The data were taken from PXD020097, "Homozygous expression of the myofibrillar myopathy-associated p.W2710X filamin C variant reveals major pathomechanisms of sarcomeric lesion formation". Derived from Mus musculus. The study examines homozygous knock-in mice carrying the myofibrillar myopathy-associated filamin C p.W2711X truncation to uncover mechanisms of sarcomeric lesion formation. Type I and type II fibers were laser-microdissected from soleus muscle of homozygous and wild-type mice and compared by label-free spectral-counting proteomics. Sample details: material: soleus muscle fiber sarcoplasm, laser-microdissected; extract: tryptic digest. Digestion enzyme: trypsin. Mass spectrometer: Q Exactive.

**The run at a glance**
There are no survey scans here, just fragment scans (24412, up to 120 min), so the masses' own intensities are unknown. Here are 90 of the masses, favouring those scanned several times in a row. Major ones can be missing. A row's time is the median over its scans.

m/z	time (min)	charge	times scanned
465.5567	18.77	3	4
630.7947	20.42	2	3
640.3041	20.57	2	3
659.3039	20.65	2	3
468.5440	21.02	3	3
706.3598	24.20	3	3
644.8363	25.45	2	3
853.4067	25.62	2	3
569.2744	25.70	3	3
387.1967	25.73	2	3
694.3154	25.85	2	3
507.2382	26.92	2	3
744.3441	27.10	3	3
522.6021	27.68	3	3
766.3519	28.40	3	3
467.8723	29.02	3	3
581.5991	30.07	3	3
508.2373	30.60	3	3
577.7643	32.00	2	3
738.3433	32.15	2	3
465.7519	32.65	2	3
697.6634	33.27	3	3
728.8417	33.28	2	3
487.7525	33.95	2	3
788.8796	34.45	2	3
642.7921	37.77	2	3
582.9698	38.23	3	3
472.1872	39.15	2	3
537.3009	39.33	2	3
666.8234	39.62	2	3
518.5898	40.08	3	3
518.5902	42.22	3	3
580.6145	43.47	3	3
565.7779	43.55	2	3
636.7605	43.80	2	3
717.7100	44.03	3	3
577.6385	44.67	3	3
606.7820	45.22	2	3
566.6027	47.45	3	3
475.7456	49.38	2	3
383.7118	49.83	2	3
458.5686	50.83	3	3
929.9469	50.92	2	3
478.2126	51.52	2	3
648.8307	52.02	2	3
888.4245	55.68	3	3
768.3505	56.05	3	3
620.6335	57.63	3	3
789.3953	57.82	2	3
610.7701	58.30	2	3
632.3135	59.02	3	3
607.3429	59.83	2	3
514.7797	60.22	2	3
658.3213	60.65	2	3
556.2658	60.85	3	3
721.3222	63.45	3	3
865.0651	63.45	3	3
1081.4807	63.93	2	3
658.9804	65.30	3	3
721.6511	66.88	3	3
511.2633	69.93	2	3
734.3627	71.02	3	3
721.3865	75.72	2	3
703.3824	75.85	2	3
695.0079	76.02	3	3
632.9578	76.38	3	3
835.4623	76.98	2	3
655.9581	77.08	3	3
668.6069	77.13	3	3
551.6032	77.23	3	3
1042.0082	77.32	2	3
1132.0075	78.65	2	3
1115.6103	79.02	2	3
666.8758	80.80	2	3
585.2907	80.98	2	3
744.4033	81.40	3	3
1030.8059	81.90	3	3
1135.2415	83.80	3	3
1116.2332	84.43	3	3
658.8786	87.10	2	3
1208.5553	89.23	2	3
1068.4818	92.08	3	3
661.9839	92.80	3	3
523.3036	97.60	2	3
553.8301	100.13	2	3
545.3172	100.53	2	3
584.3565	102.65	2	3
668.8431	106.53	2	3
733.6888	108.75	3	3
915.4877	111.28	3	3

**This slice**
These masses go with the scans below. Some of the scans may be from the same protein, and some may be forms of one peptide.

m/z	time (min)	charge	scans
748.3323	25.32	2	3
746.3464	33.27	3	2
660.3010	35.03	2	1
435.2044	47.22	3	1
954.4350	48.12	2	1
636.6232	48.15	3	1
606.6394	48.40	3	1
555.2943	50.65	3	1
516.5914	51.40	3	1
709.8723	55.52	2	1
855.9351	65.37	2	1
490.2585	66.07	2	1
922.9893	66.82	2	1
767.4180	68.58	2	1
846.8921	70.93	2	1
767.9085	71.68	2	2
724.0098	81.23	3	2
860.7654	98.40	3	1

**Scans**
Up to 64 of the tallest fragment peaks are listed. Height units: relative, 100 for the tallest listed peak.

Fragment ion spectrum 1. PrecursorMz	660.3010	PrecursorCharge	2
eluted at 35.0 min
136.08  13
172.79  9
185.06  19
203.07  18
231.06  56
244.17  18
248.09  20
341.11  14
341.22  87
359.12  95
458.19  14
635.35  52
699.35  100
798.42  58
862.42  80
Marked peaks: 244.17 -> y2 +PK, 341.22 -> y3 +P, 699.35 -> y6 +PM[+15.9949]N, 862.42 -> y7 +Y, 231.06 -> b2 +DD, 359.12 -> b3 +Q, 458.19 -> b4 +V, 635.35 -> y6-CH4SO, 798.42 -> y7-CH4SO, 341.11 -> b3-H2O, 203.07 -> a2, 136.08 -> immonium Y
Ranked matches:
1. DDQVYPM[+15.9949]NPPK (99%)

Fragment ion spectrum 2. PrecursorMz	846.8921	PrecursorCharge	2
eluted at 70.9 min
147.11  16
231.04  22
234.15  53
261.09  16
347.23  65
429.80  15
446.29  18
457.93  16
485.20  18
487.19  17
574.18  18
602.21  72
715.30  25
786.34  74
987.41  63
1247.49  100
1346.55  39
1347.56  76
Marked peaks: 147.11 -> y1 +K, 234.15 -> y2 +S, 347.23 -> y3 +I, 446.29 -> y4 +V, 487.19 -> b4, 602.21 -> b5 +D, 715.30 -> b6 +L, 786.34 -> b7 +A, 987.41 -> b9 +SN, 1247.49 -> b11 +ME, 261.09 -> internal ME
Ranked matches:
1. M[+15.9949]EID[-18.0106]DLASNMEVISK (55%)
2. M[+15.9949]E[-18.0106]IDDLASNMEVISK (20%)
3. M[+15.9949]EIDD[-18.0106]LASNMEVISK (15%)
The fragments leave the site open.

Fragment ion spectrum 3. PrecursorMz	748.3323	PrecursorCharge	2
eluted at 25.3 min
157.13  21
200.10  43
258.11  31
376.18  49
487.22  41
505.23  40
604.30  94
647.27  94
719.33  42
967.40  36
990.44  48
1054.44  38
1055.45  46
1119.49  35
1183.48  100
Marked peaks: 376.18 -> y3 +NDK, 505.23 -> y4 +E, 604.30 -> y5 +V, 719.33 -> y6 +D, 967.40 -> y8 +TM[+15.9949], 1054.44 -> y9 +S, 1183.48 -> y10 +E, 487.22 -> y4-H2O, 990.44 -> y9-CH4SO, 1119.49 -> y10-CH4SO, 647.27 -> y11-H2O++, 157.13 -> a2, 200.10 -> internal AQ, 258.11 -> internal QE
Ranked matches:
1. LAQESTM[+15.9949]DVENDK (99%)

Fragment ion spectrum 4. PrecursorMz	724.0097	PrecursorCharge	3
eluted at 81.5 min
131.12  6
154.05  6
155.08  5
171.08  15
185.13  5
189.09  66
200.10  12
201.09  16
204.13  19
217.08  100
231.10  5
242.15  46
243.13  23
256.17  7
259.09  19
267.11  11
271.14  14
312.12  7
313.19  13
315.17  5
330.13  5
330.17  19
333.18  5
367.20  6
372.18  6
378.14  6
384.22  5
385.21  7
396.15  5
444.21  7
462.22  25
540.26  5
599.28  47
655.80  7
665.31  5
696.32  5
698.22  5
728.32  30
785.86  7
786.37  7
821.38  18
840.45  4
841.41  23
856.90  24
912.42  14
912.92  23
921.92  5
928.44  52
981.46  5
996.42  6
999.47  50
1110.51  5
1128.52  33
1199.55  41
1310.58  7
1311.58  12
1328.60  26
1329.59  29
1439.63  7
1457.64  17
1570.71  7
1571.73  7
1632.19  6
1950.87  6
Marked peaks: 204.13 -> y2 +GK, 333.18 -> y3 +E, 462.22 -> y4 +E, 599.28 -> y5 +H, 728.32 -> y6 +E, 841.41 -> y7 +L, 928.44 -> y8 +S, 999.47 -> y9 +A, 1128.52 -> y10 +E, 1199.55 -> y11 +A, 1328.60 -> y12 +E, 1457.64 -> y13 +E, 1570.71 -> y14 +L, 785.86 -> y14++, 821.38 -> y15++ +A, 856.90 -> y16++ +A, 217.08 -> b2 +SE, 330.17 -> b3 +L, 1571.73 -> b15, 315.17 -> y3-H2O, 444.21 -> y4-H2O, 981.46 -> y9-H2O, 1110.51 -> y10-H2O, 1310.58 -> y12-H2O, 655.80 -> y12-H2O++, 1439.63 -> y13-H2O, 912.42 -> y17-NH3++, 189.09 -> a2, 185.13 -> internal AL, 200.10 -> internal QA, 201.09 -> internal EA, 231.10 -> internal EE-CO, 242.15 -> internal LQ, 243.13 -> internal EL, 256.17 -> internal AAL, 259.09 -> internal EE, 267.11 -> internal EH, 271.14 -> internal QAA, 312.12 -> internal EEA-H2O, 313.19 -> internal LQA, 330.13 -> internal EEA, 372.18 -> internal LEE, 378.14 -> internal EHE-H2O, 384.22 -> internal LQAA, 385.21 -> internal AALE, 396.15 -> internal EHE, 786.37 -> y14++ isotope, 912.92 -> y17-NH3++ isotope, 1329.59 -> y12 isotope
Ranked matches:
1. SELQAALEEAEASLEHEEGK (99%)

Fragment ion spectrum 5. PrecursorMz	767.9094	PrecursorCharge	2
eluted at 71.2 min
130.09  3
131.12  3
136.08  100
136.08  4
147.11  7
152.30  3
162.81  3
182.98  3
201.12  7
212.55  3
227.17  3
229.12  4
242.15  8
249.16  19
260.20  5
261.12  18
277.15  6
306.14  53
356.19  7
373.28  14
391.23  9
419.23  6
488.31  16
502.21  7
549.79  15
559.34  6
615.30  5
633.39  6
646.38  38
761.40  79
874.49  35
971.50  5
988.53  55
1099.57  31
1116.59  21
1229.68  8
Marked peaks: 147.11 -> y1 +K, 260.20 -> y2 +L, 373.28 -> y3 +L, 488.31 -> y4 +D, 559.34 -> y5 +A, 646.38 -> y6 +S, 761.40 -> y7 +N[+0.9840], 874.49 -> y8 +L, 988.53 -> y9 +N, 1116.59 -> y10 +Q, 1229.68 -> y11 +L, 306.14 -> b3 +AAY, 419.23 -> b4 +L, 130.09 -> y1-NH3, 971.50 -> y9-NH3, 1099.57 -> y10-NH3, 549.79 -> y10-H2O++, 391.23 -> a4, 201.12 -> internal LN[+0.9840]-CO, 227.17 -> internal LL, 229.12 -> internal LN[+0.9840], 242.15 -> internal LQ, 249.16 -> internal YL-CO, 277.15 -> internal YL, 356.19 -> internal LQN, 136.08 -> immonium Y
Ranked matches:
1. AAYLQNLN[+0.9840]SADLLK (99%)

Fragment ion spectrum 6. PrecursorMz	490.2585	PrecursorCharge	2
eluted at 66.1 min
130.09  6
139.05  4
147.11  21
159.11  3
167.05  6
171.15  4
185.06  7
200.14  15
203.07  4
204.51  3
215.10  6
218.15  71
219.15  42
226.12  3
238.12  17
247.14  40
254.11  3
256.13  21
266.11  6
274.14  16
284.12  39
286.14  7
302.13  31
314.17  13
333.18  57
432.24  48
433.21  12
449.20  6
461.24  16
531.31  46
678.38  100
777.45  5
Marked peaks: 147.11 -> y1 +K, 218.15 -> y2 +A, 333.18 -> y3 +D, 432.24 -> y4 +V, 531.31 -> y5 +V, 678.38 -> y6 +F, 777.45 -> y7 +V, 203.07 -> b2 +[+27.9949]-SS, 302.13 -> b3 +V, 449.20 -> b4 +F, 130.09 -> y1-NH3, 200.14 -> y2-H2O, 185.06 -> b2-H2O, 284.12 -> b3-H2O, 274.14 -> a3, 215.10 -> internal VD, 219.15 -> internal VF-CO, 247.14 -> internal VF, 286.14 -> internal VDA, 314.17 -> internal VVD, 461.24 -> internal FVVD
Ranked matches:
1. [+27.9949]-SSVFVVDAK (80%)
2. other (20%)

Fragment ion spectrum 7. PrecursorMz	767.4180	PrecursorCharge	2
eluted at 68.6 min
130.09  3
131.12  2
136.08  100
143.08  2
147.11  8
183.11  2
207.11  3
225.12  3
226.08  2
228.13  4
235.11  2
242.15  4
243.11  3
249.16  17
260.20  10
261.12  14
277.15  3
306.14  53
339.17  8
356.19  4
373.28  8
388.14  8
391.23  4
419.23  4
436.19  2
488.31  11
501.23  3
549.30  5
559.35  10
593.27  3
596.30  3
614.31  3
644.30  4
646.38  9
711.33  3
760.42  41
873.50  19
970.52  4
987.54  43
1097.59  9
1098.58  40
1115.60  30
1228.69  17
Against scan 5, this peptide measures about 0.98 Da lighter. The peaks in common include scan 5's b3, b4, y1, y2, y3, y4, y5 and y6. Shifted by that mass: scan 5's y7 to 760.42, y8 to 873.50, y9 to 987.54, y10 to 1115.60, y11 to 1228.69.
Marked peaks: 147.11 -> y1 +K, 260.20 -> y2 +L, 373.28 -> y3 +L, 488.31 -> y4 +D, 559.35 -> y5 +A, 646.38 -> y6 +S, 760.42 -> y7 +N, 873.50 -> y8 +L, 987.54 -> y9 +N, 1115.60 -> y10 +Q, 1228.69 -> y11 +L, 143.08 -> b2 +AA, 306.14 -> b3 +Y, 419.23 -> b4 +L, 130.09 -> y1-NH3, 970.52 -> y9-NH3, 1097.59 -> y10-H2O, 1098.58 -> y10-NH3, 549.30 -> y10-H2O++, 644.30 -> b6-NH3, 391.23 -> a4, 207.11 -> internal AY-CO, 228.13 -> internal NL, 235.11 -> internal AY, 242.15 -> internal LQ, 243.11 -> internal QN, 249.16 -> internal YL-CO, 277.15 -> internal YL, 356.19 -> internal LQN, 388.14 -> internal NSAD, 136.08 -> immonium Y
Ranked matches:
1. AAYLQNLNSADLLK (99%)

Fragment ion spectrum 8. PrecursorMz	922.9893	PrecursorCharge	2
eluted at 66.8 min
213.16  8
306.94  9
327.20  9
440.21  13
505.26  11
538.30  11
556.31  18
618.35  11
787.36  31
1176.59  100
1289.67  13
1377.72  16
Marked peaks: 505.26 -> y4, 618.35 -> y5 +I, 1176.59 -> y10, 1289.67 -> y11 +I, 213.16 -> b2 +VL, 327.20 -> b3 +N, 556.31 -> b6 +ASA, 538.30 -> b6-H2O
Ranked matches:
1. VLNASAIPEGQFIDSK[+27.9949]K (35%)
2. other (65%)

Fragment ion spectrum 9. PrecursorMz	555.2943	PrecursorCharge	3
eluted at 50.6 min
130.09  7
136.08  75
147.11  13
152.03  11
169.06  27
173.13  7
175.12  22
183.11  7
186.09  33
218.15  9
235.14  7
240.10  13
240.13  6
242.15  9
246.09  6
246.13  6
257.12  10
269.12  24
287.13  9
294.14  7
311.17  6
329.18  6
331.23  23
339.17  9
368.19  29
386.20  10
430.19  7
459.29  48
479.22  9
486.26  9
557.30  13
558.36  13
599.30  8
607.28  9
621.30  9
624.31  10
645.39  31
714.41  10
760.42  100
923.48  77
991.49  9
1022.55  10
Marked peaks: 147.11 -> y1 +K, 218.15 -> y2 +A, 331.23 -> y3 +L, 459.29 -> y5 +GA, 558.36 -> y6 +V, 645.39 -> y7 +S, 760.42 -> y8 +N[+0.9840], 923.48 -> y9 +Y, 1022.55 -> y10 +V, 186.09 -> b2 +GQ, 287.13 -> b3 +T, 386.20 -> b4 +V, 130.09 -> y1-NH3, 169.06 -> b2-NH3, 269.12 -> b3-H2O, 368.19 -> b4-H2O, 624.31 -> b6-H2O, 242.15 -> internal GAL, 257.12 -> internal QQ, 311.17 -> internal QTV-H2O, 329.18 -> internal QTV, 136.08 -> immonium Y
Ranked matches:
1. GQTVQQVYN[+0.9840]SVGALAK (99%)

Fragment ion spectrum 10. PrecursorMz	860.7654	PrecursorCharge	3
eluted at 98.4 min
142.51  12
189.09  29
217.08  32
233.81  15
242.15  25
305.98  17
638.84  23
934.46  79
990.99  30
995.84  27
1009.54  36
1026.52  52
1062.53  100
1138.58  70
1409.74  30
Marked peaks: 1009.54 -> y8, 1138.58 -> y9 +E, 1409.74 -> y12 +ASL, 934.46 -> y16++, 990.99 -> y17++ +L, 1026.52 -> y18++ +A, 217.08 -> b2 +SE, 189.09 -> a2, 242.15 -> internal LQ
Ranked matches:
1. SELQAALEEAEASLEHEEGK[+27.9949]ILR (35%)
2. other (65%)

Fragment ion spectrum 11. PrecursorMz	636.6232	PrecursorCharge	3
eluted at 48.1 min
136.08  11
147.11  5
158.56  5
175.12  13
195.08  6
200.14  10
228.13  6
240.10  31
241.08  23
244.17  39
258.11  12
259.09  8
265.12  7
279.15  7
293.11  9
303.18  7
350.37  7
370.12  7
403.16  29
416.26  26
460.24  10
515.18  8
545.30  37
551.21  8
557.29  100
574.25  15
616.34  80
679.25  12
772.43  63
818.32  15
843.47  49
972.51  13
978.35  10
Marked peaks: 175.12 -> y1 +R, 303.18 -> y2 +Q, 416.26 -> y3 +L, 545.30 -> y4 +E, 616.34 -> y5 +A, 772.43 -> y6 +K[+27.9949], 843.47 -> y7 +A, 972.51 -> y8 +E, 258.11 -> b2 +EQ, 679.25 -> b5 +YEE, 240.10 -> b2-H2O, 241.08 -> b2-NH3, 403.16 -> b3-H2O, 200.14 -> internal AK[+27.9949]-CO, 228.13 -> internal AK[+27.9949], 259.09 -> internal EE, 265.12 -> internal YE-CO, 293.11 -> internal YE, 136.08 -> immonium Y
Ranked matches:
1. EQYEEEQEAK[+27.9949]AELQR (90%)

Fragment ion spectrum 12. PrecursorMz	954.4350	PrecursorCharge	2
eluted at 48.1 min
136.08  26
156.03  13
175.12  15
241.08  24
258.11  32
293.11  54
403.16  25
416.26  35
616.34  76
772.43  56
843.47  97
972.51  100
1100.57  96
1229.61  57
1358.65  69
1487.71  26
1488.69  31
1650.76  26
The same neutral mass as scan 11, in a different charge state and at about the same time. Recurring here: that scan's b2, y1, y3, y5, y6, y7 and y8.
Marked peaks: 175.12 -> y1 +R, 416.26 -> y3 +LQ, 616.34 -> y5 +AE, 772.43 -> y6 +K[+27.9949], 843.47 -> y7 +A, 972.51 -> y8 +E, 1100.57 -> y9 +Q, 1229.61 -> y10 +E, 1358.65 -> y11 +E, 1487.71 -> y12 +E, 1650.76 -> y13 +Y, 258.11 -> b2 +EQ, 241.08 -> b2-NH3, 403.16 -> b3-H2O, 293.11 -> internal YE, 136.08 -> immonium Y
Ranked matches:
1. EQYEEEQEAK[+27.9949]AELQR (90%)

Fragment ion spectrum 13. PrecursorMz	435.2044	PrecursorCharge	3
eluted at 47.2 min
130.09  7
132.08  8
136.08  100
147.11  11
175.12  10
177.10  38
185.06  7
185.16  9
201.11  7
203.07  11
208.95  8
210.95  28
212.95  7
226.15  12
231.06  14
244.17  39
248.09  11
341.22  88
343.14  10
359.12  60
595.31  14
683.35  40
Against scan 1, this peptide measures about 16.00 Da lighter. Shared peaks include scan 1's b2, b3, y2 and y3. Moved by the same mass: that scan's y6 to 683.35.
Marked peaks: 147.11 -> y1 +K, 244.17 -> y2 +P, 341.22 -> y3 +P, 683.35 -> y6 +PMN, 231.06 -> b2 +DD, 359.12 -> b3 +Q, 130.09 -> y1-NH3, 226.15 -> y2-H2O, 203.07 -> a2, 343.14 -> internal PMN, 136.08 -> immonium Y
Ranked matches:
1. DDQVYPMNPPK (99%)

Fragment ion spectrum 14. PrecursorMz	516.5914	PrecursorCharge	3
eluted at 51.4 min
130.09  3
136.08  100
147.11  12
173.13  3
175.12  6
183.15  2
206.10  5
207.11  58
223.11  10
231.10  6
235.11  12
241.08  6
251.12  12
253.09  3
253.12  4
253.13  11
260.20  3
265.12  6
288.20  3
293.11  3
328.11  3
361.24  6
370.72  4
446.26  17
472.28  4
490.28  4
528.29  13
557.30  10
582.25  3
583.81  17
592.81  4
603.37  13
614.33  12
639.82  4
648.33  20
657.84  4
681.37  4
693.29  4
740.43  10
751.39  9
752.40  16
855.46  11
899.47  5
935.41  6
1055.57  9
Marked peaks: 147.11 -> y1 +K, 260.20 -> y2 +L, 361.24 -> y3 +T, 490.28 -> y4 +E, 603.37 -> y5 +L, 740.43 -> y6 +H, 370.72 -> y6++, 855.46 -> y7 +D, 1055.57 -> y9 +SL, 528.29 -> y9++, 592.81 -> y10++ +E, 235.11 -> b2 +AY, 130.09 -> y1-NH3, 472.28 -> y4-H2O, 583.81 -> y10-H2O++, 648.33 -> y11-H2O++, 207.11 -> a2, 231.10 -> internal ET, 253.09 -> internal DH, 265.12 -> internal YE-CO, 293.11 -> internal YE, 136.08 -> immonium Y
Ranked matches:
1. AYEESLDHLETLK (99%)

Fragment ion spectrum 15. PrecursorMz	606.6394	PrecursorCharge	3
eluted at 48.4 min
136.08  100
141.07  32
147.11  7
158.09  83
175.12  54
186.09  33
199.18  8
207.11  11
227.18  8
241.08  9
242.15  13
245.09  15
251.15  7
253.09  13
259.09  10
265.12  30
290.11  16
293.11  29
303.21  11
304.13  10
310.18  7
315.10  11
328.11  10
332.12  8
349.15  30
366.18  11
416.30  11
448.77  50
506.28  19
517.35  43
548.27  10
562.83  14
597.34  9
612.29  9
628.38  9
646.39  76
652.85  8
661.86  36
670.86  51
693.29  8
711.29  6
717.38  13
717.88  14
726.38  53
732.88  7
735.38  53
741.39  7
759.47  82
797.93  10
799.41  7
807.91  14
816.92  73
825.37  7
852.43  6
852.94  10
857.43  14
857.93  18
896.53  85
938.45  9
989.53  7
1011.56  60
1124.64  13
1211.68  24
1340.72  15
Marked peaks: 175.12 -> y1 +R, 303.21 -> y2 +K, 416.30 -> y3 +L, 517.35 -> y4 +T, 646.39 -> y5 +E, 759.47 -> y6 +L, 896.53 -> y7 +H, 448.77 -> y7++, 1011.56 -> y8 +D, 506.28 -> y8++, 1124.64 -> y9 +L, 562.83 -> y9++, 1211.68 -> y10 +S, 1340.72 -> y11 +E, 670.86 -> y11++, 735.38 -> y12++ +E, 816.92 -> y13++ +Y, 852.43 -> y14++ +A, 186.09 -> b2 +NA, 349.15 -> b3 +Y, 628.38 -> y5-H2O, 597.34 -> y10-H2O++, 661.86 -> y11-H2O++, 726.38 -> y12-H2O++, 807.91 -> y13-H2O++, 332.12 -> b3-NH3, 158.09 -> a2, 241.08 -> internal EE-H2O, 251.15 -> internal HL, 253.09 -> internal DH, 259.09 -> internal EE, 265.12 -> internal YE-CO, 293.11 -> internal YE, 366.18 -> internal LDH, 136.08 -> immonium Y, 852.94 -> y14++ isotope
Ranked matches:
1. NAYEESLDHLETLKR (99%)

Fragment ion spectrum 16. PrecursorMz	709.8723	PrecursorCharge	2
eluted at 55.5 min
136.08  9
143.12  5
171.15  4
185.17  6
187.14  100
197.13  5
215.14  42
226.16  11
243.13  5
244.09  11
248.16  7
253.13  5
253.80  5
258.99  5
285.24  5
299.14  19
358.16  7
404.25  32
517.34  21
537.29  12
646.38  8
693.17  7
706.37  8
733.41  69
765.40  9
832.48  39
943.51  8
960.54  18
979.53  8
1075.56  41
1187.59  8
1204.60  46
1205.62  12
Marked peaks: 248.16 -> y2 +TK, 404.25 -> y3 +K[+27.9949], 517.34 -> y4 +L, 646.38 -> y5 +E, 733.41 -> y6 +S, 832.48 -> y7 +V, 960.54 -> y8 +Q, 1075.56 -> y9 +D, 1204.60 -> y10 +E, 215.14 -> b2 +TL, 943.51 -> y8-NH3, 197.13 -> b2-H2O, 187.14 -> a2, 243.13 -> internal LE, 244.09 -> internal DQ, 358.16 -> internal LED
Ranked matches:
1. TLEDQVSELK[+27.9949]TK (90%)

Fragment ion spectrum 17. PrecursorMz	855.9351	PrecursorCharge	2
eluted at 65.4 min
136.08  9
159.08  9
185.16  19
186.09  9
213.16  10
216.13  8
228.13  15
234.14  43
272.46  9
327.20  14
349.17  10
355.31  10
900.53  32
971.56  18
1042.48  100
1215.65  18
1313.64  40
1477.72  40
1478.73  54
Marked peaks: 234.14 -> y2 +SK, 349.17 -> y3 +D, 1042.48 -> y9, 1313.64 -> y12 +SAI, 213.16 -> b2 +VL, 327.20 -> b3 +N, 1477.72 -> b14, 216.13 -> y2-H2O, 185.16 -> a2, 159.08 -> internal AS, 186.09 -> internal NA, 228.13 -> internal LN, 1478.73 -> b14 isotope
Ranked matches:
1. VLNASAIPEGQFIDSK plus a sodium ion in place of a proton (+21.982 Da), site not determined (40%)
2. other (60%)

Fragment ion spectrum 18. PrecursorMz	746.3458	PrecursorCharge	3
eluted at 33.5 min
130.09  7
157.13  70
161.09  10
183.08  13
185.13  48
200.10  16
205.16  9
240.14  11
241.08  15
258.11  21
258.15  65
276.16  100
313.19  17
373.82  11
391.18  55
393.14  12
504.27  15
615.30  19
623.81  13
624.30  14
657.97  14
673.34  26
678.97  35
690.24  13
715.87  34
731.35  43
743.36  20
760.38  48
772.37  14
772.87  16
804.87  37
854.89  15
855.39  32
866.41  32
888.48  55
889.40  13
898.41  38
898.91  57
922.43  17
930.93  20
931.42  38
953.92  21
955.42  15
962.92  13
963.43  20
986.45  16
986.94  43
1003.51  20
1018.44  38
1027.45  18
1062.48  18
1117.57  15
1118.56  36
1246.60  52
Marked peaks: 276.16 -> y2 +EK, 391.18 -> y3 +D, 504.27 -> y4 +L, 760.38 -> y6 +QQ, 888.48 -> y7 +K, 1003.51 -> y8 +D, 1246.60 -> y10 +EN, 673.34 -> y11++ +V, 854.89 -> y14++ +TM[+15.9949]D, 898.41 -> y15++ +S, 962.92 -> y16++ +E, 1062.48 -> y18++ +AQ, 185.13 -> b2 +LA, 313.19 -> b3 +Q, 130.09 -> y1-NH3, 258.15 -> y2-H2O, 615.30 -> y5-NH3, 743.36 -> y6-NH3, 866.41 -> y15-CH4SO++, 889.40 -> y15-H2O++, 930.93 -> y16-CH4SO++, 953.92 -> y16-H2O++, 1018.44 -> y17-NH3++, 157.13 -> a2, 200.10 -> internal AQ, 258.11 -> internal QE, 898.91 -> y15++ isotope, 931.42 -> y16-CH4SO++ isotope, 963.43 -> y16++ isotope
Ranked matches:
1. LAQESTM[+15.9949]DVENDKQQLDEK (99%)

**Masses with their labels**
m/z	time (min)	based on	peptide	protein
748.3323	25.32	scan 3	LAQESTM[+15.9949]DVENDK	Myh1
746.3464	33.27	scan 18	LAQESTM[+15.9949]DVENDKQQLDEK	Myh1
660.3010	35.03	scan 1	DDQVYPM[+15.9949]NPPK	Myh1
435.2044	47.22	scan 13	DDQVYPMNPPK	Myh1
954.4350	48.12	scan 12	EQYEEEQEAK[+27.9949]AELQR	Myh1 (or a close relative)
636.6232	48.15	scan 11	EQYEEEQEAK[+27.9949]AELQR	Myh1 (or a close relative)
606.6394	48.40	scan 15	NAYEESLDHLETLKR	Myh1
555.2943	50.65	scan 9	GQTVQQVYN[+0.9840]SVGALAK	Myh1 (or a close relative)
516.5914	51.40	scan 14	AYEESLDHLETLK	Myh1
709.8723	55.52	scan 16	TLEDQVSELK[+27.9949]TK	Myh1
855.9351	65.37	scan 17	VLNASAIPEGQFIDSK with a sodium ion in place of a proton (+21.982 Da) (unlocalised) (only a guess)	Myh1 (or a close relative), if the peptide is right
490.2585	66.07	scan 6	[+27.9949]-SSVFVVDAK (uncertain)	Myh1 (or a close relative), if the peptide is right
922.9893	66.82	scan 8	VLNASAIPEGQFIDSK[+27.9949]K (only a guess)	Myh1 (or a close relative), if the peptide is right
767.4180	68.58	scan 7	AAYLQNLNSADLLK	Myh1
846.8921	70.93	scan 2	M[+15.9949]EID[-18.0106]DLASNMEVISK (site uncertain)	Myh1
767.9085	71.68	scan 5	AAYLQNLN[+0.9840]SADLLK	Myh1
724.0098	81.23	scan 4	SELQAALEEAEASLEHEEGK	Myh1
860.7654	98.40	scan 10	SELQAALEEAEASLEHEEGK[+27.9949]ILR (only a guess)	Myh1, if the peptide is right

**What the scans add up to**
- Scans 1, 2, 3, 4, 5, 7, 9, 11, 12, 13, 14, 15, 16 and 18: 11 peptides of Myosin-1 (Myh1, Q5SX40). These scans cover residues 74-84, 387-400, 417-432, 1068-1086, 1233-1247, 1258-1269, 1352-1366, 1493-1507 and 1545-1564 of its 1942 residues. 2 of the peptides could also come from a close relative. Scans 6, 8, 10 and 17 may belong here too.